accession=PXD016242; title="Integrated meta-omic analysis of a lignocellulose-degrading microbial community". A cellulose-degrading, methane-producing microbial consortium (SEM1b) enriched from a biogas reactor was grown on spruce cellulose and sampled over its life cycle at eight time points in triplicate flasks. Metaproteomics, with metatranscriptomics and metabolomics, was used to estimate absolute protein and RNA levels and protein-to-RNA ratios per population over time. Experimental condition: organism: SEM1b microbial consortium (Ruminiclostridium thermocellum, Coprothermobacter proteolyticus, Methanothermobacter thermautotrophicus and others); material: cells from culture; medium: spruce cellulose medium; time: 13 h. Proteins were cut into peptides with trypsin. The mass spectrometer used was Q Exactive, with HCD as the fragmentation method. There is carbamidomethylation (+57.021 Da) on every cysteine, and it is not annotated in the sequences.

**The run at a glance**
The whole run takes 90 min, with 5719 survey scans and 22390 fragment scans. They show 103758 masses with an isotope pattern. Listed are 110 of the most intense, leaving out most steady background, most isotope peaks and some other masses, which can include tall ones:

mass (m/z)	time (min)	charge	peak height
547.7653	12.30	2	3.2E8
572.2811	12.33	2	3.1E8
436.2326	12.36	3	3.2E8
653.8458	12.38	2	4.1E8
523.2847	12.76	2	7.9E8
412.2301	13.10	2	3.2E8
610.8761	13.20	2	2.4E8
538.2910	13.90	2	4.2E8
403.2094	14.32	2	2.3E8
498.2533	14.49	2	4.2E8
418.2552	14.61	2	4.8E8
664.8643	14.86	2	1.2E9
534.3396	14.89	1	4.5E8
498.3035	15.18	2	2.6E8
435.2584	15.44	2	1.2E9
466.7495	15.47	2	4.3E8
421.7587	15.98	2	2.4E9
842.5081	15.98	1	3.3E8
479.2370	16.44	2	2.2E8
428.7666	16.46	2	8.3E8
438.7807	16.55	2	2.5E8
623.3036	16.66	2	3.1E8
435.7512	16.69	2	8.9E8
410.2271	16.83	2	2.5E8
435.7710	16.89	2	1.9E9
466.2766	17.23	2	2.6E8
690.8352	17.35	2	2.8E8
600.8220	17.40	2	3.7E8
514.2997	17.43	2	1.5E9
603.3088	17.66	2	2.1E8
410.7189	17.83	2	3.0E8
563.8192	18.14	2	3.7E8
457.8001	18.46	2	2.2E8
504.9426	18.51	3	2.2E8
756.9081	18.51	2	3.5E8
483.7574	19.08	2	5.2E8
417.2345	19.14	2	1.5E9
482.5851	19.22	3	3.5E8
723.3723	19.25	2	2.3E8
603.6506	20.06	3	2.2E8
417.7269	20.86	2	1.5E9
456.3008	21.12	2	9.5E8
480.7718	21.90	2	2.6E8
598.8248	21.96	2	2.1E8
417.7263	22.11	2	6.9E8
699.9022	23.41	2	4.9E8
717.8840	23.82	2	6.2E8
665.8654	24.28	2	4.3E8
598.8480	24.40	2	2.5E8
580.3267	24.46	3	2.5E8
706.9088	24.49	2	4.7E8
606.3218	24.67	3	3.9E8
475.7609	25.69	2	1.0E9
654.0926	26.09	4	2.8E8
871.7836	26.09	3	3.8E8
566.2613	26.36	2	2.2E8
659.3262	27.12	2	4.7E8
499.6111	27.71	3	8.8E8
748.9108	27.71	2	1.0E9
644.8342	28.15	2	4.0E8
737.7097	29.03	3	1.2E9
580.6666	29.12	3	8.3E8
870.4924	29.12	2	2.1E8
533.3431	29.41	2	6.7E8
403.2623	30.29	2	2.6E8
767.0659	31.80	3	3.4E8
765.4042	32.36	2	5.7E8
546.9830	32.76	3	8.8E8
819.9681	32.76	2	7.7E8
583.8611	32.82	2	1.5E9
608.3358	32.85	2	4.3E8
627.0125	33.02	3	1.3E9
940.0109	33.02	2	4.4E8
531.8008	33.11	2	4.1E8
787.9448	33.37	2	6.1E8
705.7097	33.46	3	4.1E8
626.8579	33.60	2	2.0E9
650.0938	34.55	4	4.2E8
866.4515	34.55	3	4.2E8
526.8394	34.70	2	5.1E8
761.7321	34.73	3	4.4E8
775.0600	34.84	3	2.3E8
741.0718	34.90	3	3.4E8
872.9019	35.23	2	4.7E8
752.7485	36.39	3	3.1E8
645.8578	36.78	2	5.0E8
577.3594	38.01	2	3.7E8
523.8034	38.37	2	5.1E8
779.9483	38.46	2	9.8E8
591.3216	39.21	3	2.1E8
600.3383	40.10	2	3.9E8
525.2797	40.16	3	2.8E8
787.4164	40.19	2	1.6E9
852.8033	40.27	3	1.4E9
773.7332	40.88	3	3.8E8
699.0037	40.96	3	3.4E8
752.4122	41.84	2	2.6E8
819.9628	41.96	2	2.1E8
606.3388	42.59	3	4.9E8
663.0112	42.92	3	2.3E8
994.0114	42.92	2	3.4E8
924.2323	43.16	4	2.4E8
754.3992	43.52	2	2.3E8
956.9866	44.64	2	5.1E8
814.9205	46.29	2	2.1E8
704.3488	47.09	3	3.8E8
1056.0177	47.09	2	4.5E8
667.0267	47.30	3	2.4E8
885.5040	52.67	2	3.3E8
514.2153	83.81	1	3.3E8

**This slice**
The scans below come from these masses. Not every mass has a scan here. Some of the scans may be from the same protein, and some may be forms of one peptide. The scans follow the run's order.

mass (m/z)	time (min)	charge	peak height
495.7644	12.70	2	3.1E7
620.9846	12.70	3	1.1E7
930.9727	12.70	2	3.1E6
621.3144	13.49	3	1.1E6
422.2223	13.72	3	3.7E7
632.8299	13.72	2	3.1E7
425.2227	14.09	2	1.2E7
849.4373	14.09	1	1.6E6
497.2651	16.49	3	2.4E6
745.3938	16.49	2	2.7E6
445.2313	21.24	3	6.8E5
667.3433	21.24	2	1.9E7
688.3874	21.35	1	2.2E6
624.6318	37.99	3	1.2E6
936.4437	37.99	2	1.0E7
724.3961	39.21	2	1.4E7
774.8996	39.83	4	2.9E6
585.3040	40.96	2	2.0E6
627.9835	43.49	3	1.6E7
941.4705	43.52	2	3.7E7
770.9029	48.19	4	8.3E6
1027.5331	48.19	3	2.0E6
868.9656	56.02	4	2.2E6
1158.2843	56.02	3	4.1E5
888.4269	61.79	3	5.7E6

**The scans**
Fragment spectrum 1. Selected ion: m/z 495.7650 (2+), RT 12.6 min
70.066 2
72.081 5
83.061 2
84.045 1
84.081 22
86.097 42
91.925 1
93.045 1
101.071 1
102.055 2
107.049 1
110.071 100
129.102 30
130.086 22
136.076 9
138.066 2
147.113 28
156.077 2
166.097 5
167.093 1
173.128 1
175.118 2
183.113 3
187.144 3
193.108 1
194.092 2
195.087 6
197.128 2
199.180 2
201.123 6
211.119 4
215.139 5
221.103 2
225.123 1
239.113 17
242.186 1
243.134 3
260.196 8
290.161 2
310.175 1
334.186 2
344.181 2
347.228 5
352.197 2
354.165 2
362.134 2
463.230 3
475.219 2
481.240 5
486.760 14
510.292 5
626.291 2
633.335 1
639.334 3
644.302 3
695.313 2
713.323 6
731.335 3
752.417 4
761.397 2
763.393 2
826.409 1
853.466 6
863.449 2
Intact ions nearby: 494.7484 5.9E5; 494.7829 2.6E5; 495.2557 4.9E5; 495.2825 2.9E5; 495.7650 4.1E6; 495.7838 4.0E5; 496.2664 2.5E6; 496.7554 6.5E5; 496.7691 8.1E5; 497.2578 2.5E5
Ranked matches:
1. HTIEYSLK | 99%
Protein: Meso-diaminopimelate D-dehydrogenase (ddh, A3DDX7, Acetivibrio thermocellus)
Ion assignments:
mz,ion
110.071,imm H
86.097,imm L/I
129.102,y1-H2O+
147.113,y1+
84.081,imm K-NH3
130.086,y1-NH3+
239.113,b2+
486.760,parent-H2O++
136.076,imm Y
260.196,y2+
853.466,y7+
713.323,b6-H2O+
201.123,int(SL)
347.228,y3+
481.240,b4+
215.139,int(TI)
510.292,y4+
752.417,y6+
211.119,a2+
187.144,int(TI-CO)
731.335,b6+
243.134,int(IE)
183.113,int(SL-H2O)
644.302,b5+
639.334,y5+
463.230,b4-H2O+
102.055,imm E
344.181,int(TIE)
221.103,b2-H2O+
352.197,b3+
197.128,int(TI-H2O)
334.186,b3-H2O+
626.291,b5-H2O+
225.123,int(IE-H2O)
826.409,b7-H2O+
242.186,y2-H2O+
173.128,int(SL-CO)
84.045,imm E-H2O

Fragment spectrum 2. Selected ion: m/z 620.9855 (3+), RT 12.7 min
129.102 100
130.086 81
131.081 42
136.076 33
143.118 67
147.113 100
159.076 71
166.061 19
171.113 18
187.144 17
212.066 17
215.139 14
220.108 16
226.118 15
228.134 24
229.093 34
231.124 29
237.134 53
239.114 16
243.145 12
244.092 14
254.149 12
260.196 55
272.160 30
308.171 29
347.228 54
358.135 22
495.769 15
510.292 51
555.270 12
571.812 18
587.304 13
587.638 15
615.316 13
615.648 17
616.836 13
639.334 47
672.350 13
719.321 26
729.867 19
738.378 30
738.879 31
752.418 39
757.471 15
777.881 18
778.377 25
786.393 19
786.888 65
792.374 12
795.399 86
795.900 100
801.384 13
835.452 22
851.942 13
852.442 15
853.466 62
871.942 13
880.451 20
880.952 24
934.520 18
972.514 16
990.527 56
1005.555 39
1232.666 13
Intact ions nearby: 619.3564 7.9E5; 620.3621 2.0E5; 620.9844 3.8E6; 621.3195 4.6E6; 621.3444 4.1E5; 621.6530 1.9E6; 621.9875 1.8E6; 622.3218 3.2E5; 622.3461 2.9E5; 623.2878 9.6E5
Relative to scan 1, the neutral mass is about 870.42 Da heavier. Shared peaks include that scan's y1+, y2+, y3+, y4+, y5+, y6+ and y7+.
Ranked matches:
1. TGINNENKHTIEYSLK | 99%
Protein: Meso-diaminopimelate D-dehydrogenase (ddh, A3DDX7, Acetivibrio thermocellus)
Ion assignments:
mz,ion
795.900,y13++ M+1
129.102,y1-H2O+
147.113,y1+
795.399,y13++
130.086,y1-NH3+
159.076,b2+
143.118,int(GI-CO)
786.888,y13-NH3++
853.466,y7+
990.527,y8+
260.196,y2+
347.228,y3+
510.292,y4+
639.334,y5+
131.081,a2+
752.418,y6+
229.093,int(NN)
136.076,imm Y
738.879,y12++ M+1
738.378,y12++
272.160,b3+
880.952,y15++ M+1
228.134,int(IN)
358.135,int(NNE)
835.452,y7-H2O+
880.451,y15++
729.867,y12-NH3++
786.393,y13-H2O++
171.113,int(GI)
615.648,parent-NH3+++ M+1
187.144,int(TI-CO)
972.514,y8-H2O+
239.114,int(HT)
587.638,y15+++ M+1
852.442,y14++ M+1
495.769,y8++
215.139,int(TI)
244.092,int(NE)
615.316,parent-NH3+++
801.384,b14++
616.836,y10++
851.942,y14++
672.350,y11-H2O++
1232.666,y10+
587.304,y15+++
871.942,y15-NH3++
254.149,b3-H2O+
555.270,b10++
792.374,b14-H2O++
243.145,int(NK)

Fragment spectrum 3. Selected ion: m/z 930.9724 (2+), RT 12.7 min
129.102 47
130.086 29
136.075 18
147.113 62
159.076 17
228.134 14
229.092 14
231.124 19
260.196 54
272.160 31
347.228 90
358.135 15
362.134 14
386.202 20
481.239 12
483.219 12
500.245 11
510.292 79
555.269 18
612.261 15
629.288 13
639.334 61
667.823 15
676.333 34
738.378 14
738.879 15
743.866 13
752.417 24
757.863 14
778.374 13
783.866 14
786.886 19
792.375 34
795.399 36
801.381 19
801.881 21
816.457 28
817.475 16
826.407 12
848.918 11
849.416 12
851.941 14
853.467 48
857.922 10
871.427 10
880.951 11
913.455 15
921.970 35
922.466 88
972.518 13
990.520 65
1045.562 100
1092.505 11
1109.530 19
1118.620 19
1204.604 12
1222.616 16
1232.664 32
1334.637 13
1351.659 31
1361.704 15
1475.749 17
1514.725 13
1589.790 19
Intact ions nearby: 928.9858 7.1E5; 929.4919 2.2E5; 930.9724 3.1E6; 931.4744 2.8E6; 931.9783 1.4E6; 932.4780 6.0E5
The same neutral mass as scan 2, in a different charge state and at about the same time. Recurring here: scan 2's y5+, y6+, y7+, y8+, y10+, y12++, y13++ and y14++.
Ranked matches:
1. TGINNENKHTIEYSLK | 99%
Protein: Meso-diaminopimelate D-dehydrogenase (ddh, A3DDX7, Acetivibrio thermocellus)
Ion assignments:
mz,ion
347.228,y3+
922.466,parent-NH3++
510.292,y4+
990.520,y8+
147.113,y1+
639.334,y5+
260.196,y2+
853.467,y7+
129.102,y1-H2O+
795.399,y13++
921.970,parent-H2O++
676.333,b12++
792.375,b14-H2O++
1232.664,y10+
1351.659,b12+
272.160,b3+
130.086,y1-NH3+
752.417,y6+
801.881,b14++ M+1
386.202,b4+
801.381,b14++
1109.530,b10+
786.886,y13-NH3++
1589.790,y13+
1118.620,y9+
136.075,imm Y
555.269,b10++
1475.749,y12+
159.076,b2+
1222.616,b11+
1361.704,y11+
667.823,b12-NH3++
738.879,y12++ M+1
612.261,b6-NH3+
358.135,int(NNE)
757.863,b13++
228.134,int(IN)
851.941,y14++
738.378,y12++
229.092,int(NN)
1334.637,b12-NH3+
1514.725,b13+
972.518,y8-H2O+
629.288,b6+
481.239,int(HTIE)
849.416,b15-NH3++
483.219,b5-NH3+
1204.604,b11-H2O+
500.245,b5+
1092.505,b10-NH3+
848.918,b15-H2O++
871.427,b8+
857.922,b15++

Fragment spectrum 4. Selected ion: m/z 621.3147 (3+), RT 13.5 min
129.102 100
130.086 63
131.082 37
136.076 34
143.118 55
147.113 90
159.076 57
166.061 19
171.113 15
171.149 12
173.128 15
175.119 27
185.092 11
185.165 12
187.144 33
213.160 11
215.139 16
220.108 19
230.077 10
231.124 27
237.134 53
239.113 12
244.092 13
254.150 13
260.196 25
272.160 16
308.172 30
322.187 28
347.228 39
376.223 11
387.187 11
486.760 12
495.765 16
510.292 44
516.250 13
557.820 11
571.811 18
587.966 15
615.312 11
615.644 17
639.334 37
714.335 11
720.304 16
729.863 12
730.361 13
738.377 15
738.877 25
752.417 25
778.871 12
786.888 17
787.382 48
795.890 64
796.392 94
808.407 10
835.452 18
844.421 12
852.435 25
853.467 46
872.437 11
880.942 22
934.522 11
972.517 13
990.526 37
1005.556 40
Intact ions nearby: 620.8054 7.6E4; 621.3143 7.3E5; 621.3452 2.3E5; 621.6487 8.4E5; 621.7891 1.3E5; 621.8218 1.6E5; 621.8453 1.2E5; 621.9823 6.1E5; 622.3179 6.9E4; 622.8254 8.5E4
Relative to scan 2, the neutral mass is about 0.99 Da heavier. Recurring here: that scan's y3+, y4+, y5+, y6+, y7+, y8+, y8++ and y12++. Shifted by that mass, divided by the ion's charge: that scan's y13++ to 795.890, y14++ to 852.435, y15++ to 880.942.
Ranked matches:
1. TGIN[+0.9840]NENKHTIEYSLK | 85%
2. TGINN[+0.9840]ENKHTIEYSLK | 5%
3. TGINNEN[+0.9840]KHTIEYSLK | 5%
The peaks do not settle the modification site.
Protein: Meso-diaminopimelate D-dehydrogenase (ddh, A3DDX7, Acetivibrio thermocellus)
Ion assignments under the best match:
mz,ion
129.102,y1-H2O+
796.392,y13++ M+1
147.113,y1+
795.890,y13++
130.086,y1-NH3+
159.076,b2+
143.118,int(GI-CO)
787.382,y13-NH3++
853.467,y7+
510.292,y4+
347.228,y3+
131.082,a2+
990.526,y8+
639.334,y5+
136.076,imm Y
187.144,int(TI-CO)
260.196,y2+
752.417,y6+
738.877,y12++ M+1
852.435,y14++
880.942,y15++
835.452,y7-H2O+
615.644,parent-NH3+++
786.888,y13-H2O++
495.765,y8++
272.160,b3+
215.139,int(TI)
171.113,int(GI)
738.377,y12++
972.517,y8-H2O+
254.150,b3-H2O+
730.361,y12-NH3++ M+1
244.092,int(NE)
239.113,int(HT)
486.760,y8-H2O++
729.863,y12-NH3++
615.312,parent-H2O+++
872.437,y15-NH3++
387.187,b4+
230.077,int(N[+0.9840]N)

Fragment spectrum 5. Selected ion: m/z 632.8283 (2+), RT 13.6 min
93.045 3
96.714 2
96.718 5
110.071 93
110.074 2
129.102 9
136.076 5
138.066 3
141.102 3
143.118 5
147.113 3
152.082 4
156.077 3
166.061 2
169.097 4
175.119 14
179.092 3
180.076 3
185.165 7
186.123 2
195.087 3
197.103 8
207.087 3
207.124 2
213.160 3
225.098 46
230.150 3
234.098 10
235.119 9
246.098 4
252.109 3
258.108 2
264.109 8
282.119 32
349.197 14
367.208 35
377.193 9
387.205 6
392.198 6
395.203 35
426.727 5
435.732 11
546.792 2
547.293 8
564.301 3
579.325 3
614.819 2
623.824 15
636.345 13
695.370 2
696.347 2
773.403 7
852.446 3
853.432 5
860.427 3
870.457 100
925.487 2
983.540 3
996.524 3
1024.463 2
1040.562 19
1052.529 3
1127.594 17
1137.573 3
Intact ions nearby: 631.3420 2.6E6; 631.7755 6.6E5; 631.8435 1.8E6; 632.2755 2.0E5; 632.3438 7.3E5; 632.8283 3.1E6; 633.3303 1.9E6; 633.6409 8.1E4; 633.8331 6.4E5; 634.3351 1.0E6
Ranked matches:
1. HSGIPHGGFSIR | 99%
Protein: Meso-diaminopimelate D-dehydrogenase (ddh, A3DDX7, Acetivibrio thermocellus)
Ion assignments:
mz,ion
870.457,y8+
110.071,imm H
225.098,b2+
395.203,b4+
367.208,a4+
282.119,b3+
1040.562,y10+
1127.594,y11+
623.824,parent-H2O++
175.119,y1+
636.345,y6+
435.732,y8++
377.193,b4-H2O+
235.119,int(PH)
197.103,a2+
264.109,b3-H2O+
773.403,y7+
387.205,y7++
853.432,y8-NH3+
426.727,y8-H2O++
252.109,int(HGG)
195.087,int(HG)
983.540,y9+
207.087,b2-H2O+
579.325,y5+
852.446,y8-H2O+
564.301,y11++
207.124,int(PH-CO)

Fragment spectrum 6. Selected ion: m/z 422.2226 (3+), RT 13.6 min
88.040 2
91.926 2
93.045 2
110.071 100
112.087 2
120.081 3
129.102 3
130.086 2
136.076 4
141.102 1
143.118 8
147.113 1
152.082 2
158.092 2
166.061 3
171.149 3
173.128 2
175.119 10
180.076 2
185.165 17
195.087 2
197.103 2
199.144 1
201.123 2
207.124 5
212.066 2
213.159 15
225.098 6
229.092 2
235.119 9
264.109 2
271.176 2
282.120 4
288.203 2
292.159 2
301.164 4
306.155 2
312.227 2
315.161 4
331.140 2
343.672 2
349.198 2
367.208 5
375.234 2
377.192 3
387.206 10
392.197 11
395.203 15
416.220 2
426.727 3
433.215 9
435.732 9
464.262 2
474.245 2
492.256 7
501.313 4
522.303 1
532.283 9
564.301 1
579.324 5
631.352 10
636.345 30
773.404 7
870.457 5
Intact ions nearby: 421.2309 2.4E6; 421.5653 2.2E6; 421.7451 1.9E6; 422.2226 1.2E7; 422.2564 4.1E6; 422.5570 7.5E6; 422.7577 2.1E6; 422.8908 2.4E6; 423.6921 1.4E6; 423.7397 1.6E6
Same neutral mass as scan 5, in a different charge state and at about the same time. The peaks in common include scan 5's y1+, y5+, y6+, y7+, y7++, y8+, y8++ and y11++.
Ranked matches:
1. HSGIPHGGFSIR | 99%
Protein: Meso-diaminopimelate D-dehydrogenase (ddh, A3DDX7, Acetivibrio thermocellus)
Ion assignments:
mz,ion
110.071,imm H
636.345,y6+
395.203,b4+
175.119,y1+
387.206,y7++
435.732,y8++
235.119,int(PH)
773.404,y7+
492.256,b5+
225.098,b2+
870.457,y8+
207.124,int(PH-CO)
579.324,y5+
367.208,a4+
315.161,b6++
282.120,b3+
120.081,imm F
426.727,y8-H2O++
377.192,b4-H2O+
416.220,parent-H2O+++
288.203,y2+
158.092,y1-NH3+
464.262,a5+
343.672,b7++
271.176,y2-NH3+
474.245,b5-H2O+
197.103,a2+
375.234,y3+
306.155,b6-H2O++
173.128,int(SI-CO)
195.087,int(HG)
201.123,int(SI)
112.087,imm R-NH3
264.109,b3-H2O+
564.301,y11++
522.303,y4+

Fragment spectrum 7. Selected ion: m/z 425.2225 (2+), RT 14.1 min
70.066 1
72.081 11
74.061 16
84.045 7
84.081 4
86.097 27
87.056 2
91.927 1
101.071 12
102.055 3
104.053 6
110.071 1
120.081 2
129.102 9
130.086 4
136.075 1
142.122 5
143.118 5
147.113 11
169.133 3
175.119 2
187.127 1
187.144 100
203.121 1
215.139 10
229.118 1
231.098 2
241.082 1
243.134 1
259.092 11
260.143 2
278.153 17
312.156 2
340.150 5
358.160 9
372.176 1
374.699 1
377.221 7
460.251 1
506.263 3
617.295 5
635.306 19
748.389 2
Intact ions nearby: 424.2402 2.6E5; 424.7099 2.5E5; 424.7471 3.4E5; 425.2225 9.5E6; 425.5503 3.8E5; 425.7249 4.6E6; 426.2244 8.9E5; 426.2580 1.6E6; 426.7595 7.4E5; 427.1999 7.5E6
Ranked matches:
1. TIEEVMK | 99%
Protein: Cysteine desulfurase IscS (iscS, A3DDC6, Acetivibrio thermocellus)
Ion assignments:
mz,ion
187.144,a2+
86.097,imm L/I
635.306,y5+
278.153,y2+
74.061,a1+
72.081,imm V
147.113,y1+
259.092,int(EE)
215.139,b2+
358.160,int(EEV)
129.102,y1-H2O+
84.045,imm E-H2O
377.221,y3+
104.053,imm M
340.150,int(EEV-H2O)
617.295,y5-H2O+
84.081,imm K-NH3
130.086,y1-NH3+
506.263,y4+
102.055,imm E
748.389,y6+
260.143,y2-H2O+
231.098,int(EE-CO)
241.082,int(EE-H2O)
243.134,int(IE)
372.176,int(IEE)
229.118,int(EV)
374.699,y6++

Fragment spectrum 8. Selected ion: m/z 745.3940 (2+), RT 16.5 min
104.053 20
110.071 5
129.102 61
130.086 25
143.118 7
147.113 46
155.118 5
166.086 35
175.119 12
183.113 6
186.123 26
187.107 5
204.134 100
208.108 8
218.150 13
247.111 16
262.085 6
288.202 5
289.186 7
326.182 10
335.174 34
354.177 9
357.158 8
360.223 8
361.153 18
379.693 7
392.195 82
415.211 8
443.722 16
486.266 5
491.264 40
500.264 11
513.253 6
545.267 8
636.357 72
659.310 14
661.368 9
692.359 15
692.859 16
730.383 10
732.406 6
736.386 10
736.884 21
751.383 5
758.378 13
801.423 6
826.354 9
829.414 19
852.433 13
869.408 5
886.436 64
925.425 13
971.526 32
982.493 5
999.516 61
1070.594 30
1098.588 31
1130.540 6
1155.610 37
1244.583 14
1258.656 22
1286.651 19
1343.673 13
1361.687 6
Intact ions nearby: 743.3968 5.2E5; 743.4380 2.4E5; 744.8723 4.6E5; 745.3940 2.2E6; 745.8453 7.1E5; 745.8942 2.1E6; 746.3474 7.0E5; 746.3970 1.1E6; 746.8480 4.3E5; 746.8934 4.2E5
Ranked matches:
1. RASTENVAGIVGMGK | 99%
Protein: Cysteine desulfurase IscS (iscS, A3DDC6, Acetivibrio thermocellus)
Ion assignments:
mz,ion
204.134,y2+
392.195,y4+
886.436,b9+
129.102,y1-H2O+
999.516,b10+
147.113,y1+
491.264,y5+
1155.610,b12+
335.174,y3+
971.526,a10+
1098.588,b11+
1070.594,a11+
186.123,y2-H2O+
130.086,y1-NH3+
1258.656,a13+
736.884,parent-NH3++
104.053,imm M
829.414,b8+
1286.651,b13+
443.722,b9++
659.310,b6+
758.378,b7+
1343.673,b14+
500.264,b10++
730.383,a7+
736.386,parent-H2O++
661.368,y7+
545.267,b5+
415.211,b8++
379.693,b7++
732.406,y8+
801.423,a8+
187.107,y2-NH3+
869.408,b9-NH3+
982.493,b10-NH3+

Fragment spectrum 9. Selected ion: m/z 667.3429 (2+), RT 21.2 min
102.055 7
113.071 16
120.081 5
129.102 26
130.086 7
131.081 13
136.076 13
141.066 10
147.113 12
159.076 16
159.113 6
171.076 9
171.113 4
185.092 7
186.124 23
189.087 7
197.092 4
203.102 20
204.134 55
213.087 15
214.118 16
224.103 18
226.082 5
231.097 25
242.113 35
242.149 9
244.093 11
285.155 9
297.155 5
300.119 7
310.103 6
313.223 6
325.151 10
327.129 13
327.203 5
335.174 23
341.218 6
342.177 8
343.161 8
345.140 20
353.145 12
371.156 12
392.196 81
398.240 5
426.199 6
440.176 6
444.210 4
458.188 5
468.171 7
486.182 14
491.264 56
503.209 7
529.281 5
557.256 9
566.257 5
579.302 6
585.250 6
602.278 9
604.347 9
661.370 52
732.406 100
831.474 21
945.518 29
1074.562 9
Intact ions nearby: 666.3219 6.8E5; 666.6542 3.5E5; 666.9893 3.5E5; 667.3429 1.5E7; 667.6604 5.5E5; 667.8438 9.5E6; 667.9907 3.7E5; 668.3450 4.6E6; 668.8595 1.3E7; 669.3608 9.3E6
Against scan 8, the neutral mass is about 156.10 Da lighter. Shared peaks include that scan's y1+, y2+, y3+, y4+, y5+, y7+ and y8+. Shifted by that mass: that scan's b6+ to 503.209 (b5+ here), b7+ to 602.278 (b6+ here).
Ranked matches:
1. ASTENVAGIVGMGK | 99%
Protein: Cysteine desulfurase IscS (iscS, A3DDC6, Acetivibrio thermocellus)
Ion assignments:
mz,ion
732.406,y8+
392.196,y4+
491.264,y5+
204.134,y2+
661.370,y7+
242.113,b3-H2O+
945.518,y10+
129.102,y1-H2O+
231.097,int(TE)
186.124,y2-H2O+
335.174,y3+
831.474,y9+
345.140,int(TEN)
203.102,int(TE-CO)
159.076,b2+
214.118,int(NV)
213.087,int(TE-H2O)
486.182,b5-NH3+
327.129,int(TEN-H2O)
131.081,a2+
147.113,y1+
371.156,b4-H2O+
244.093,int(EN)
325.151,int(ENV-H2O)
141.066,b2-H2O+
171.076,int(ST-H2O)
285.155,int(NVA)
604.347,y6+
242.149,int(AGI)
602.278,b6+
1074.562,y11+
342.177,int(NVAG)
343.161,int(ENV)
102.055,imm E
503.209,b5+
189.087,int(ST)
130.086,y1-NH3+
585.250,b6-NH3+
579.302,y12-H2O++
341.218,int(VAGI)
226.082,int(EN-H2O)
327.203,int(GIVG)
171.113,int(VA)
444.210,int(TENV)

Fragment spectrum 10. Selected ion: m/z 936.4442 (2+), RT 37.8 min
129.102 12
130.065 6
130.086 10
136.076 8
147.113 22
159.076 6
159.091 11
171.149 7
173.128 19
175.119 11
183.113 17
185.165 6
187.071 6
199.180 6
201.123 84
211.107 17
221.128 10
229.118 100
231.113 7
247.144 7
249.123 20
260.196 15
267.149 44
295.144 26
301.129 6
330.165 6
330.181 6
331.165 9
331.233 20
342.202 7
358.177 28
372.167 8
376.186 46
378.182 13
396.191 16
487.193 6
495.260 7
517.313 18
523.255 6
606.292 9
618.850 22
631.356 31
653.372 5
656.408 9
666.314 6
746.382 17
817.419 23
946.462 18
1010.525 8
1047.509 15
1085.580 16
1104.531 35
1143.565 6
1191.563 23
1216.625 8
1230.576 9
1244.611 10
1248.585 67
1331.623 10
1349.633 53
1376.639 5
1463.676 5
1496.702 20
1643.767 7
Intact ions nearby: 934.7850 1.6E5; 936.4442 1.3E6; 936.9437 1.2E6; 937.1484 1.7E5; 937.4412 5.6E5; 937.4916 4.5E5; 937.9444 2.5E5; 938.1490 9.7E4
Ranked matches:
1. EVFFTGSGTEADNWAIK | 99%
Protein: Cysteine desulfurase IscS (iscS, A3DDC6, Acetivibrio thermocellus)
Ion assignments:
mz,ion
229.118,b2+
201.123,a2+
1248.585,y12+
1349.633,y13+
376.186,b3+
267.149,int(FF-CO)
1104.531,y10+
631.356,y5+
358.177,b3-H2O+
295.144,int(FF)
817.419,y7+
1191.563,y11+
147.113,y1+
249.123,int(FT)
331.233,y3+
1496.702,y14+
946.462,y8+
517.313,y4+
211.107,b2-H2O+
746.382,y6+
396.191,int(FFT)
260.196,y2+
1047.509,y9+
378.182,int(FFT-H2O)
129.102,y1-H2O+
159.091,imm W
1331.623,y13-H2O+
130.086,y1-NH3+
221.128,int(FT-CO)
606.292,b5-H2O+
1230.576,y12-H2O+
372.167,int(NWA)
231.113,int(FT-H2O)
247.144,int(VF)
495.260,a4+
1643.767,y15+
666.314,y13-H2O++
487.193,int(ADNW)
301.129,int(NW)
523.255,b4+
187.071,int(AD)
159.076,int(TG)

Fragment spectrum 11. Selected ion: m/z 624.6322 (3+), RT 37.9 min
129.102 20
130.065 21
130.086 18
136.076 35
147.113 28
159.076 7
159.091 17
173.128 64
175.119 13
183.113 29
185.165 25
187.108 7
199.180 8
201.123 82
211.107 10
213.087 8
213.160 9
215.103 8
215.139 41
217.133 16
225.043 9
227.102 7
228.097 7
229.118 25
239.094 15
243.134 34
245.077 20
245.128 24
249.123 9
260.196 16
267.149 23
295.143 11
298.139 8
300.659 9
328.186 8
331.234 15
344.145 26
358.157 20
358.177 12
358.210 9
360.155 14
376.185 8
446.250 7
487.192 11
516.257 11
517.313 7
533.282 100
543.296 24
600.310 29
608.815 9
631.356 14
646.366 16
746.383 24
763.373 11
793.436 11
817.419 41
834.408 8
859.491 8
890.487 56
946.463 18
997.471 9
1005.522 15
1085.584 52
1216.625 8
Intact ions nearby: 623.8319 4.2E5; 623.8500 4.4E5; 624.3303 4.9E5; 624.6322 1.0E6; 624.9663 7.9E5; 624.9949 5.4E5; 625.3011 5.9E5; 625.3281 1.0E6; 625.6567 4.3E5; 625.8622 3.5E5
The same neutral mass as scan 10, at another charge and at about the same time. Shared peaks include that scan's y1+, y2+, y3+, y4+, y5+, y6+, y7+ and y8+.
Ranked matches:
1. EVFFTGSGTEADNWAIK | 99%
Protein: Cysteine desulfurase IscS (iscS, A3DDC6, Acetivibrio thermocellus)
Ion assignments:
mz,ion
201.123,a2+
817.419,y7+
147.113,y1+
229.118,b2+
746.383,y6+
129.102,y1-H2O+
130.086,y1-NH3+
946.463,y8+
159.091,imm W
260.196,y2+
331.234,y3+
631.356,y5+
358.177,b3-H2O+
487.192,int(ADNW)
211.107,b2-H2O+
376.185,b3+
517.313,y4+

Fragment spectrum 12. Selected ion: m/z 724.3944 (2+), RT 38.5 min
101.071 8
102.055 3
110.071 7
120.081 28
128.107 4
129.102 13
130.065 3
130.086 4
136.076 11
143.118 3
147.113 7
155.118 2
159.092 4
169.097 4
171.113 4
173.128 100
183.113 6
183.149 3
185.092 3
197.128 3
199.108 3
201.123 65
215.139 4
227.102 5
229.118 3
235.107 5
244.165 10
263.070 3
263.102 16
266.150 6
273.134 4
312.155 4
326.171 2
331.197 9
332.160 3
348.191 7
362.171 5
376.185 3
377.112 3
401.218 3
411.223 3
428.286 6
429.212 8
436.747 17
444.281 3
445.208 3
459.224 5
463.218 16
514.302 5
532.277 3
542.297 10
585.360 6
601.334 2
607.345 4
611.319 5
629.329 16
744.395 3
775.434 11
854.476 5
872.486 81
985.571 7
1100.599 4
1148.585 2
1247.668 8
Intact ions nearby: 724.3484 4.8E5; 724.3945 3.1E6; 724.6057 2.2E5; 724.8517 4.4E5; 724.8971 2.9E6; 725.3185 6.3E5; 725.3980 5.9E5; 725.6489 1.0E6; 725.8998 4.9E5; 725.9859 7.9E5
Ranked matches:
1. TVFDIPPAYLSPK | 99%
Protein: Meso-diaminopimelate D-dehydrogenase (ddh, A3DDX7, Acetivibrio thermocellus)
Ion assignments:
mz,ion
173.128,a2+
872.486,y8+
201.123,b2+
120.081,imm F
436.747,y8++
263.102,int(FD)
629.329,int(PPAYLS)
463.218,b4+
129.102,y1-H2O+
136.076,imm Y
775.434,y7+
542.297,int(PPAYL)
244.165,y2+
331.197,y3+
429.212,int(PPAY)
1247.668,y11+
147.113,y1+
985.571,y9+
348.191,b3+
183.113,b2-H2O+
266.150,int(PPA)
235.107,int(AY)
854.476,y8-H2O+
362.171,int(VFD)
130.086,y1-NH3+
1100.599,y10+
607.345,y5+
169.097,int(PA)
532.277,int(PAYLS)
444.281,y4+
229.118,int(DI)
445.208,b4-H2O+
332.160,int(PAY)
185.092,int(SP)
376.185,int(FDI)
326.171,int(DIP)

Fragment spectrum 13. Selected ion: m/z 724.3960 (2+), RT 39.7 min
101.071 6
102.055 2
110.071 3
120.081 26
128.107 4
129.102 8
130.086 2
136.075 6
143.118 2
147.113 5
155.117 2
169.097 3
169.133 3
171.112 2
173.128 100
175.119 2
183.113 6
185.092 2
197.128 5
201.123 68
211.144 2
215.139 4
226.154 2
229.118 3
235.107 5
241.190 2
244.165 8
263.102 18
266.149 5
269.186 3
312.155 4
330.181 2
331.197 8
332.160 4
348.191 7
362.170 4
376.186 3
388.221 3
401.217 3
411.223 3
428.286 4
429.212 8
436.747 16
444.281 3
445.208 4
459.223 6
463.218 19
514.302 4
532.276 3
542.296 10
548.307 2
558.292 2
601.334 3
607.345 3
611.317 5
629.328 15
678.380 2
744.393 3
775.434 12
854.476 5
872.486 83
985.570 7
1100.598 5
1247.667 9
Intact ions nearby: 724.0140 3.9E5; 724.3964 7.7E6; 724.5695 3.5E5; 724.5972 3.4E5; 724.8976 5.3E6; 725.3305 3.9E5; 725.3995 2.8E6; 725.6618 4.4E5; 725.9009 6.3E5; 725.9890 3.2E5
The same precursor as scan 12. The peaks in common include that scan's y4+, y5+, y7+, y8+, y8++, y9+, y10+ and y11+.
Ranked matches:
1. TVFDIPPAYLSPK | 99%
Protein: Meso-diaminopimelate D-dehydrogenase (ddh, A3DDX7, Acetivibrio thermocellus)
Ion assignments:
mz,ion
173.128,a2+
872.486,y8+
201.123,b2+
120.081,imm F
463.218,b4+
263.102,int(FD)
436.747,y8++
629.328,int(PPAYLS)
775.434,y7+
542.296,int(PPAYL)
1247.667,y11+
331.197,y3+
129.102,y1-H2O+
429.212,int(PPAY)
244.165,y2+
985.570,y9+
348.191,b3+
183.113,b2-H2O+
136.075,imm Y
266.149,int(PPA)
1100.598,y10+
147.113,y1+
235.107,int(AY)
854.476,y8-H2O+
362.170,int(VFD)
332.160,int(PAY)
445.208,b4-H2O+
607.345,y5+
229.118,int(DI)
444.281,y4+
388.221,y7++
532.276,int(PAYLS)
169.097,int(PA)
376.186,int(FDI)
330.181,b3-H2O+
130.086,y1-NH3+
211.144,int(IP)
558.292,b5-H2O+
226.154,y2-H2O+
678.380,y6+
185.092,int(SP)

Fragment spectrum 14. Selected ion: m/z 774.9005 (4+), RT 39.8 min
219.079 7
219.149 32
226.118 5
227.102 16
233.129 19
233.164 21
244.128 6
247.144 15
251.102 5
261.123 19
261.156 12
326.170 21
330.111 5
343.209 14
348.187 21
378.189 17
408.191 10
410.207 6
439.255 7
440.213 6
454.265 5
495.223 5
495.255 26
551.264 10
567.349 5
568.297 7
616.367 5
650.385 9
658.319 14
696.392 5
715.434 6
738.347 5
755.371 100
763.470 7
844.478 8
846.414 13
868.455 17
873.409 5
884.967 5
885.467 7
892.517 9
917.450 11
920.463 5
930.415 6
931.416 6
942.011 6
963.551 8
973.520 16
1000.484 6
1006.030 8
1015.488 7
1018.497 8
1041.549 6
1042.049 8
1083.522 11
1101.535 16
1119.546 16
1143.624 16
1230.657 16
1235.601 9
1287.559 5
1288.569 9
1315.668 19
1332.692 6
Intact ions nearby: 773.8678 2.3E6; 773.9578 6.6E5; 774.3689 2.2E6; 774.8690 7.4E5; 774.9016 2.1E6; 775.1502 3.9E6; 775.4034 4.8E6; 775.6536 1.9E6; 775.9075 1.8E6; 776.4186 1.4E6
Ranked matches:
1. FVYLDHAATTPVKPEVLEAM[+15.9949]LPYFSNK | 99%
Protein: Cysteine desulfurase IscS (iscS, A3DDC6, Acetivibrio thermocellus)
Ion assignments:
mz,ion
755.371,y6+
219.149,a2+
495.255,y4+
348.187,y3+
326.170,int(PEV)
261.123,int(PY)
233.129,int(PY-CO)
1315.668,b12+
378.189,y6++
868.455,y7+
1119.546,b10+
227.102,int(PE)
1101.535,b10-H2O+
247.144,b2+
658.319,y5+
846.414,b7+
261.156,y2+
917.450,b8+
408.191,int(PYF)
650.385,int(PVKPEV)
1042.049,b19++ M+1
1018.497,b9+
1006.030,b18++
568.297,int(PEVLE)
885.467,b16++ M+1
439.255,int(PEVL)
219.079,int(AM[+15.9949])
1015.488,y8+
410.207,b3+
1041.549,b19++
244.128,y2-NH3+
1000.484,b9-H2O+
495.223,int(PYFS)
738.347,y6-NH3+
454.265,int(VKPE)
884.967,b16++

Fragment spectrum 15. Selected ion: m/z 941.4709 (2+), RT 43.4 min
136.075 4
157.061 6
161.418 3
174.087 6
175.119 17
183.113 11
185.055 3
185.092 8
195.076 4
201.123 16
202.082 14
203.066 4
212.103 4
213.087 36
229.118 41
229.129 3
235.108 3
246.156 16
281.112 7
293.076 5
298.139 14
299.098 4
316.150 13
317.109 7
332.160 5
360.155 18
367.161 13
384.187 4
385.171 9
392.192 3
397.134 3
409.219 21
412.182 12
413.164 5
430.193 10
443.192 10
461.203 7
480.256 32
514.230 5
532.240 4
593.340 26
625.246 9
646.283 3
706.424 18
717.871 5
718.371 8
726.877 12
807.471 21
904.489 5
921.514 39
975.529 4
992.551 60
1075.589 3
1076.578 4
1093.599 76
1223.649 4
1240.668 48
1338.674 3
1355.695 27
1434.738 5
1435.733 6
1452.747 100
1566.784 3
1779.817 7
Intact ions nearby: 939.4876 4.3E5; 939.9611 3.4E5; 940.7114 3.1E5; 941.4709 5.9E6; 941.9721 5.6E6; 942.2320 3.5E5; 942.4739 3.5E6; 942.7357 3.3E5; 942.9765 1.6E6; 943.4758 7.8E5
Ranked matches:
1. LDSNPDFTANTLLAYAR | 99%
Protein: Meso-diaminopimelate D-dehydrogenase (ddh, A3DDX7, Acetivibrio thermocellus)
Ion assignments:
mz,ion
1452.747,y13+
1093.599,y10+
992.551,y9+
1240.668,y11+
229.118,b2+
921.514,y8+
213.087,int(PD)
480.256,y4+
1355.695,y12+
593.340,y5+
409.219,y3+
807.471,y7+
706.424,y6+
360.155,int(PDF)
175.119,y1+
246.156,y2+
201.123,a2+
202.082,int(SN)
298.139,b3-H2O+
316.150,b3+
726.877,y13++
412.182,b4-H2O+
430.193,b4+
625.246,b6-NH3+
185.092,int(PD-CO)
718.371,y13-H2O++ M+1
317.109,int(DSN)
461.203,int(PDFT)
1435.733,y13-H2O+ M+1
174.087,int(SN-CO)
717.871,y13-H2O++
904.489,y8-NH3+
1434.738,y13-H2O+
413.164,b4-NH3+
1076.578,y10-NH3+
532.240,int(PDFTA)
975.529,y9-NH3+
203.066,int(DS)
212.103,int(NP)
1223.649,y11-NH3+
299.098,int(DSN-H2O)
136.075,imm Y
646.283,int(PDFTAN)
1338.674,y12-NH3+
1075.589,y10-H2O+
229.129,y2-NH3+
235.108,int(AY)
1566.784,y14+
185.055,int(DS-H2O)
392.192,y3-NH3+

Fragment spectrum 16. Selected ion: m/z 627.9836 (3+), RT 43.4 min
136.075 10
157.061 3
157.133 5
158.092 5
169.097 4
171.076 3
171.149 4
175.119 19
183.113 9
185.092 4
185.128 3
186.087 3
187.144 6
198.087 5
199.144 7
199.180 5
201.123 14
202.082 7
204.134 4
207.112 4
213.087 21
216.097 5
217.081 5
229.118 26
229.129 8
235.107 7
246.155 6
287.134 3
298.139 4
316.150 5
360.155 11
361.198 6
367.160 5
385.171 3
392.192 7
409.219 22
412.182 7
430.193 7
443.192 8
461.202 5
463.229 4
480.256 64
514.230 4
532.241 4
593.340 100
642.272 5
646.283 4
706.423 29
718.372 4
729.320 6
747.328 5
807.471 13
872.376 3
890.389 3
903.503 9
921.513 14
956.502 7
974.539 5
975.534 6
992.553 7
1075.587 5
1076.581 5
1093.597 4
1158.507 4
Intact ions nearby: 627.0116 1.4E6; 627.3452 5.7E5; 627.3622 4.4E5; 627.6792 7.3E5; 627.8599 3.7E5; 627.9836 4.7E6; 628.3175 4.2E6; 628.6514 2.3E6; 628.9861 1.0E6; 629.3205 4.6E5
Same neutral mass as scan 15, in a different charge state and at about the same time. Recurring here: that scan's y3+, y4+, y5+, y6+, y7+, y8+, y9+ and y10+.
Ranked matches:
1. LDSNPDFTANTLLAYAR | 99%
Protein: Meso-diaminopimelate D-dehydrogenase (ddh, A3DDX7, Acetivibrio thermocellus)
Ion assignments:
mz,ion
593.340,y5+
480.256,y4+
706.423,y6+
229.118,b2+
409.219,y3+
213.087,int(PD)
175.119,y1+
921.513,y8+
201.123,a2+
807.471,y7+
360.155,int(PDF)
136.075,imm Y
903.503,y8-H2O+
229.129,y2-NH3+
235.107,int(AY)
202.082,int(SN)
392.192,y3-NH3+
992.553,y9+
412.182,b4-H2O+
430.193,b4+
246.155,y2+
157.133,int(LA-CO)
158.092,y1-NH3+
1076.581,y10-NH3+
216.097,int(NT)
974.539,y9-H2O+
198.087,int(NT-H2O)
1075.587,y10-H2O+
461.202,int(PDFT)
316.150,b3+
642.272,b6+
207.112,int(AY-CO)
646.283,int(PDFTAN)
532.241,int(PDFTA)
298.139,b3-H2O+
1093.597,y10+
463.229,y4-NH3+
185.092,int(PD-CO)
1158.507,b11-H2O+
890.389,b8+
287.134,int(TAN)
872.376,b8-H2O+
185.128,int(LA)
186.087,int(AN)

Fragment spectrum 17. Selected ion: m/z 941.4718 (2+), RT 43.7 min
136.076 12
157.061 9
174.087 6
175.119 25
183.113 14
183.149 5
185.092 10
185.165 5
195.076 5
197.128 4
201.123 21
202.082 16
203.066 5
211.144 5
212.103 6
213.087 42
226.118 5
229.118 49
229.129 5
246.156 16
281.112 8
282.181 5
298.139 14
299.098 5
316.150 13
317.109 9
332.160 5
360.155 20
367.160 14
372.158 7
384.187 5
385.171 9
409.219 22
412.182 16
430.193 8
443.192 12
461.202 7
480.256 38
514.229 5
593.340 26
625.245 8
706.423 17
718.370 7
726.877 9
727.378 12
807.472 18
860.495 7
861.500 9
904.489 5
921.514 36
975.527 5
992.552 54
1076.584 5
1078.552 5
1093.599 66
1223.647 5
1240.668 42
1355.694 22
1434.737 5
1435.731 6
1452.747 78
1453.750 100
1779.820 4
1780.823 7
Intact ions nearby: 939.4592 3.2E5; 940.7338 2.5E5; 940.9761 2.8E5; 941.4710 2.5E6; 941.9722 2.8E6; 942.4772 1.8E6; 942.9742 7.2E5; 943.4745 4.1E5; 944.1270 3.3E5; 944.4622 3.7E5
The same neutral mass as scan 16, in a different charge state and at about the same time. The peaks in common include scan 16's y3+, y4+, y5+, y6+, y7+, y8+, y9+ and y10+.
Ranked matches:
1. LDSNPDFTANTLLAYAR | 99%
Protein: Meso-diaminopimelate D-dehydrogenase (ddh, A3DDX7, Acetivibrio thermocellus)
Ion assignments:
mz,ion
1453.750,y13+ M+1
1452.747,y13+
1093.599,y10+
992.552,y9+
229.118,b2+
1240.668,y11+
213.087,int(PD)
480.256,y4+
921.514,y8+
593.340,y5+
175.119,y1+
409.219,y3+
1355.694,y12+
201.123,a2+
360.155,int(PDF)
807.472,y7+
706.423,y6+
202.082,int(SN)
412.182,b4-H2O+
246.156,y2+
298.139,b3-H2O+
316.150,b3+
136.076,imm Y
727.378,y13++ M+1
185.092,int(PD-CO)
726.877,y13++
317.109,int(DSN)
430.193,b4+
625.245,b6-NH3+
461.202,int(PDFT)
718.370,y13-NH3++
1435.731,y13-NH3+
174.087,int(SN-CO)
212.103,int(NP)
299.098,int(DSN-H2O)
203.066,int(DS)
229.129,y2-NH3+
904.489,y8-NH3+
975.527,y9-NH3+
1223.647,y11-NH3+
1434.737,y13-H2O+

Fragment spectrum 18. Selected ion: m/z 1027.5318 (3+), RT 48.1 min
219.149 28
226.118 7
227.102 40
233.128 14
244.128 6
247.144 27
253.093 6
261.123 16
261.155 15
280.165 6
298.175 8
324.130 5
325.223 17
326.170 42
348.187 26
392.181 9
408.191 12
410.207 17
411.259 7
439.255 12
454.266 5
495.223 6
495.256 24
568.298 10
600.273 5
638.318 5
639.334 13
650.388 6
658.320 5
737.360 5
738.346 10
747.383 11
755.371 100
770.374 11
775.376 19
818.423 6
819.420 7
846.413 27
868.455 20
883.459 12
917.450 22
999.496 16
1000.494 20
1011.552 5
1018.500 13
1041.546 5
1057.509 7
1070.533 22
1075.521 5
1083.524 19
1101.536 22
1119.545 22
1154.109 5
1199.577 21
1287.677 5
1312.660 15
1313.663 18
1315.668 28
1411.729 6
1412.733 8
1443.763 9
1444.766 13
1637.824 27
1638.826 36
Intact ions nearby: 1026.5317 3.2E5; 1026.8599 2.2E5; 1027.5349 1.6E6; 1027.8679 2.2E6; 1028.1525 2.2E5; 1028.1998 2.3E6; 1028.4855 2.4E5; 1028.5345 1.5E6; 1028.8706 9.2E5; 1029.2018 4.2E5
Against scan 14, the neutral mass is about 16.00 Da lighter. Recurring here: that scan's b12+, b19++, y2+, y3+, y4+, y5+, y6+ and y7+. Moved by the same mass: that scan's y8+ to 999.496.
Ranked matches:
1. FVYLDHAATTPVKPEVLEAMLPYFSNK | 99%
Protein: Cysteine desulfurase IscS (iscS, A3DDC6, Acetivibrio thermocellus)
Ion assignments:
mz,ion
755.371,y6+
326.170,int(PEV)
227.102,int(PE)
1638.826,y14+ M+1
1315.668,b12+
219.149,a2+
247.144,b2+
846.413,b7+
1637.824,y14+
348.187,y3+
495.256,y4+
1101.536,b10-H2O+
1070.533,y9+
917.450,b8+
1119.545,b10+
1199.577,y10+
1000.494,b9-H2O+
868.455,y7+
775.376,b6+
1313.663,y11+ M+1
410.207,b3+
325.223,int(PVK)
999.496,y8+
261.123,int(PY)
1312.660,y11+
261.155,y2+
233.128,int(PY-CO)
639.334,int(PEVLEA)
1018.500,b9+
1444.766,b13+ M+1
408.191,int(PYF)
883.459,y15++
439.255,int(PEVL)
747.383,a6+
568.298,int(PEVLE)
738.346,y6-NH3+
1443.763,b13+
392.181,int(YLD)
298.175,int(TPV)
1412.733,y12+ M+1
819.420,y14++
244.128,y2-NH3+
280.165,int(TPV-H2O)
1411.729,y12+
650.388,int(PVKPEV)
818.423,a7+
253.093,int(DH)
495.223,int(PYFS)
454.266,int(VKPE)
658.320,y5+
324.130,int(DHA)
737.360,y6-H2O+
1287.677,a12+
638.318,b5+
1041.546,b19++

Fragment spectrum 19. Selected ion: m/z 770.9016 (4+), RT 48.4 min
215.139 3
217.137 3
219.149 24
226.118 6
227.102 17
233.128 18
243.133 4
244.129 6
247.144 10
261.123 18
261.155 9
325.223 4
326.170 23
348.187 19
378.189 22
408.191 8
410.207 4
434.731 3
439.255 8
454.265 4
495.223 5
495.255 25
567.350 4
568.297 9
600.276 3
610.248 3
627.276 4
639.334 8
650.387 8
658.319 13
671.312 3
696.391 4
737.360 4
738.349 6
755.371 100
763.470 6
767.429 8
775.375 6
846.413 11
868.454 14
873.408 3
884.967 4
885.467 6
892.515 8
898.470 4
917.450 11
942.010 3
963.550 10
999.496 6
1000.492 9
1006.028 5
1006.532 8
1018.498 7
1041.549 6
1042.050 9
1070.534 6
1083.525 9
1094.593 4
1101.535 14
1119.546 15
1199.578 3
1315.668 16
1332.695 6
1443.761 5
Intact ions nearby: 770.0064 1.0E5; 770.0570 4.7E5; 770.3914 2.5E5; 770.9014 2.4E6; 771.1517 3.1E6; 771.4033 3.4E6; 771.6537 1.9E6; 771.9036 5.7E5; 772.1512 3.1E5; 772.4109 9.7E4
The same neutral mass as scan 18, in a different charge state and at about the same time. Shared peaks include that scan's y3+, y4+, y5+, y6+, y7+, y8+, y9+ and y10+.
Ranked matches:
1. FVYLDHAATTPVKPEVLEAMLPYFSNK | 99%
Protein: Cysteine desulfurase IscS (iscS, A3DDC6, Acetivibrio thermocellus)
Ion assignments:
mz,ion
755.371,y6+
495.255,y4+
219.149,a2+
326.170,int(PEV)
378.189,y6++
348.187,y3+
261.123,int(PY)
233.128,int(PY-CO)
227.102,int(PE)
1315.668,b12+
1119.546,b10+
868.454,y7+
1101.535,b10-H2O+
658.319,y5+
846.413,b7+
917.450,b8+
247.144,b2+
1042.050,b19++ M+1
1000.492,b9-H2O+
568.297,int(PEVLE)
261.155,y2+
408.191,int(PYF)
650.387,int(PVKPEV)
1006.532,b18++ M+1
639.334,int(PEVLEA)
439.255,int(PEVL)
1018.498,b9+
1070.534,y9+
999.496,y8+
738.349,y6-NH3+
244.129,y2-NH3+
1041.549,b19++
885.467,b16++ M+1
775.375,b6+
1006.028,b18++
495.223,int(PYFS)
1443.761,b13+
884.967,b16++
454.265,int(VKPE)
243.133,int(LE)
737.360,y6-H2O+
325.223,int(PVK)
410.207,b3+
1199.578,y10+
434.731,y7++
215.139,int(LE-CO)

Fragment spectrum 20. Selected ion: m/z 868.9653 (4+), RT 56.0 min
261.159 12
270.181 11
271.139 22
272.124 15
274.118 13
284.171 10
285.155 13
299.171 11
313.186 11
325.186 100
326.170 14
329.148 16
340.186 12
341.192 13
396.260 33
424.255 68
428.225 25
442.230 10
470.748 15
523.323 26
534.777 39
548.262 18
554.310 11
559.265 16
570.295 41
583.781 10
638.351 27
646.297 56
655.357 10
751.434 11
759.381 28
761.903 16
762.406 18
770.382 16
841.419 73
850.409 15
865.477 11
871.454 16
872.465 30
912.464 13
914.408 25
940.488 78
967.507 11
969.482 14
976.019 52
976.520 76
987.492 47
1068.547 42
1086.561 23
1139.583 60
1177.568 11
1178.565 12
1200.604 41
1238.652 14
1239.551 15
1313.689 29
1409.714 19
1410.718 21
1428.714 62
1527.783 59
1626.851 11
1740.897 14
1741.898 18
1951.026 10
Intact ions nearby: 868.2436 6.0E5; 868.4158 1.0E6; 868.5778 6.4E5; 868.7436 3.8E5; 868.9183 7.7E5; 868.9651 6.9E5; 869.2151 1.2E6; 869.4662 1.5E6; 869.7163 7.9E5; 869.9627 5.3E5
Ranked matches:
1. GVIFHTDAVQAVGNIPINVVDLNVDLLSMSGHK | 99%
Protein: Cysteine desulfurase IscS (iscS, A3DDC6, Acetivibrio thermocellus)
Ion assignments:
mz,ion
325.186,int(NIP)
940.488,b9+
976.520,y18++ M+1
841.419,b8+
424.255,int(PINV)
1428.714,y13+
1139.583,b11+
1527.783,y14+
646.297,y6+
976.019,y18++
987.492,y9+
1068.547,b10+
1200.604,y11+
570.295,b11++
534.777,b10++
872.465,y8+
1313.689,y12+
759.381,y7+
638.351,int(PINVVD)
523.323,int(PINVV)
428.225,y4+
1086.561,y10+
271.139,int(VGN)
1410.718,b14+ M+1
1409.714,b14+
762.406,b15++ M+1
1741.898,y16+ M+1
770.382,b7+
761.903,b15++
559.265,y5+
329.148,int(NVD)
470.748,b9++
969.482,y9-H2O+
1238.652,b12+
1740.897,y16+
285.155,int(GNI)
341.192,y3+
261.159,int(IF)
554.310,b5+
1626.851,y15+
967.507,y18-NH3++
299.171,int(AVQ)
313.186,int(NVV)
270.181,b3+
1951.026,y18+
442.230,int(VDLN)
655.357,b6+
284.171,y2+

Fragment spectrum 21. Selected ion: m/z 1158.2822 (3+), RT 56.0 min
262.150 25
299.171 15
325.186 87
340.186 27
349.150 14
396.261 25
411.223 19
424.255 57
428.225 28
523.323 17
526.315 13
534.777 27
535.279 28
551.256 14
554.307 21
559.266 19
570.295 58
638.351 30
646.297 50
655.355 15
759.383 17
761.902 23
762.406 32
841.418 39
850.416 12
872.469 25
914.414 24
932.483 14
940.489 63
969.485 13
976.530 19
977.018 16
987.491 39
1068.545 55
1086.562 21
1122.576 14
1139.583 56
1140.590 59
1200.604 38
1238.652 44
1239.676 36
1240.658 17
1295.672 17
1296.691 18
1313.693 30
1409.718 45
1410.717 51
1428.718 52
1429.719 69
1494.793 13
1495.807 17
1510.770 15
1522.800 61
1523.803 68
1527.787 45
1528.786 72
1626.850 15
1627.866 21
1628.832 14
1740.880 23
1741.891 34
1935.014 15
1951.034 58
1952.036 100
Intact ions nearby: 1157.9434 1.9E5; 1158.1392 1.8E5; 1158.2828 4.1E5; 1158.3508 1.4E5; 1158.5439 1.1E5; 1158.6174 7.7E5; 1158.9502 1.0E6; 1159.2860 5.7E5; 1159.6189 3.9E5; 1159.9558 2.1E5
Same neutral mass as scan 20, in a different charge state and at about the same time. The peaks in common include that scan's y10+, y11+, y12+, y13+, y14+, y15+, y16+ and y18+.
Ranked matches:
1. GVIFHTDAVQAVGNIPINVVDLNVDLLSMSGHK | 99%
Protein: Cysteine desulfurase IscS (iscS, A3DDC6, Acetivibrio thermocellus)
Ion assignments:
mz,ion
1952.036,y18+ M+1
325.186,int(NIP)
1528.786,y29++
1429.719,y13+ M+1
1523.803,b15+ M+1
940.489,b9+
1522.800,b15+
1140.590,b11+ M+1
570.295,b11++
1951.034,y18+
424.255,int(PINV)
1139.583,b11+
1068.545,b10+
1428.718,y13+
1410.717,b14+ M+1
646.297,y6+
1409.718,b14+
1527.787,y14+
1238.652,b12+
841.418,b8+
987.491,y9+
1200.604,y11+
1741.891,y16+ M+1
762.406,b15++ M+1
638.351,int(PINVVD)
1313.693,y12+
535.279,b10++ M+1
428.225,y4+
534.777,b10++
872.469,y8+
761.902,b15++
1740.880,y16+
1086.562,y10+
1627.866,y15+ M+1
554.307,b5+
559.266,y5+
1295.672,b13+
759.383,y7+
523.323,int(PINVV)
299.171,int(AVQ)
655.355,b6+
1626.850,y15+
526.315,a5+
969.485,y9-H2O+

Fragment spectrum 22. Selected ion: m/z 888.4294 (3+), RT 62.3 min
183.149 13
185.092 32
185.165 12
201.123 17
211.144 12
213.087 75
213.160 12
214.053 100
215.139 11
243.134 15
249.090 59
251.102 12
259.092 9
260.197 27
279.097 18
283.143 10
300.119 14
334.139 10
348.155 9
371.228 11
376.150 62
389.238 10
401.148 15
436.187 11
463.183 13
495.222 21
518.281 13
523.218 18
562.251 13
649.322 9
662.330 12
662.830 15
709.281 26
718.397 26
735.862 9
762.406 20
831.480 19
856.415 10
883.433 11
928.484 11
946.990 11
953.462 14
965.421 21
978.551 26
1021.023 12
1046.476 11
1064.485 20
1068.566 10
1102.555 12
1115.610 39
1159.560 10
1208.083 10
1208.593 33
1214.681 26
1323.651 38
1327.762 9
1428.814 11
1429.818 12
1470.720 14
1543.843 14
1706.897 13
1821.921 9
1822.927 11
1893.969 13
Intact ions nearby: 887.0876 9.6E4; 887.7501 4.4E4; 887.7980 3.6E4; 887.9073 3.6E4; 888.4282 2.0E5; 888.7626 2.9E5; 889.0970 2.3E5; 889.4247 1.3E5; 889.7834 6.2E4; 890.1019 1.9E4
Ranked matches:
1. TM[+15.9949]PDYFADYDTIVHFISLEELK | 99%
Protein: Meso-diaminopimelate D-dehydrogenase (ddh, A3DDX7, Acetivibrio thermocellus)
Ion assignments:
mz,ion
376.150,int(PDY)
249.090,b2+
1115.610,y9+
185.092,b2-CH4SO+
260.197,y2+
978.551,y8+
718.397,y6+
1214.681,y10+
709.281,int(PDYFAD)
1064.485,b18-H2O++
831.480,y7+
523.218,int(PDYF)
1543.843,y13+
518.281,y4+
1706.897,y14+
1429.818,y12+ M+1
1822.927,y15+ M+1
946.990,y16++
371.228,y3-H2O+
1428.814,y12+
1208.083,y20++
334.139,int(FAD)
1159.560,y19++
389.238,y3+
1327.762,y11+
1821.921,y15+

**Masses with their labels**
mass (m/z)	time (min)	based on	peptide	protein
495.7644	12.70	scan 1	HTIEYSLK	ddh
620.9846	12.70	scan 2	TGINNENKHTIEYSLK	ddh
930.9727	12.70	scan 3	TGINNENKHTIEYSLK	ddh
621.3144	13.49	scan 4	TGIN[+0.9840]NENKHTIEYSLK (site uncertain)	ddh
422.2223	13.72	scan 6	HSGIPHGGFSIR	ddh
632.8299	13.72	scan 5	HSGIPHGGFSIR	ddh
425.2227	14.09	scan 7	TIEEVMK	iscS
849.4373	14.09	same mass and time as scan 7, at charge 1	TIEEVMK	iscS
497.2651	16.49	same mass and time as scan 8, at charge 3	RASTENVAGIVGMGK	iscS
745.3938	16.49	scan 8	RASTENVAGIVGMGK	iscS
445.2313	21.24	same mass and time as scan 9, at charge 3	ASTENVAGIVGMGK	iscS
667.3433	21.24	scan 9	ASTENVAGIVGMGK	iscS
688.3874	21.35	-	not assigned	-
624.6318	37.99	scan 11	EVFFTGSGTEADNWAIK	iscS
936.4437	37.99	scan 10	EVFFTGSGTEADNWAIK	iscS
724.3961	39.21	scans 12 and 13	TVFDIPPAYLSPK	ddh
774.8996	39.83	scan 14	FVYLDHAATTPVKPEVLEAM[+15.9949]LPYFSNK	iscS
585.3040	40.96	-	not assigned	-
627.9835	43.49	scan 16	LDSNPDFTANTLLAYAR	ddh
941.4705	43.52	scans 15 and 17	LDSNPDFTANTLLAYAR	ddh
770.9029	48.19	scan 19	FVYLDHAATTPVKPEVLEAMLPYFSNK	iscS
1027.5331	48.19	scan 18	FVYLDHAATTPVKPEVLEAMLPYFSNK	iscS
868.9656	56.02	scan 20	GVIFHTDAVQAVGNIPINVVDLNVDLLSMSGHK	iscS
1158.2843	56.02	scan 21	GVIFHTDAVQAVGNIPINVVDLNVDLLSMSGHK	iscS
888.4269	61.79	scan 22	TM[+15.9949]PDYFADYDTIVHFISLEELK	ddh

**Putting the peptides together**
- Scans 1, 2, 3, 4, 5, 6, 12, 13, 15, 16, 17 and 22: 6 peptides of Meso-diaminopimelate D-dehydrogenase (ddh, A3DDX7, Acetivibrio thermocellus). These scans cover residues 226-247, 250-261, 265-297 and 312-324 of its 334 residues.
- Scans 7, 8, 9, 10, 11, 14, 18, 19, 20 and 21: 6 peptides of Cysteine desulfurase IscS (iscS, A3DDC6, Acetivibrio thermocellus). These scans cover residues 6-32, 67-83, 173-205, 237-251 and 274-280 of its 394 residues.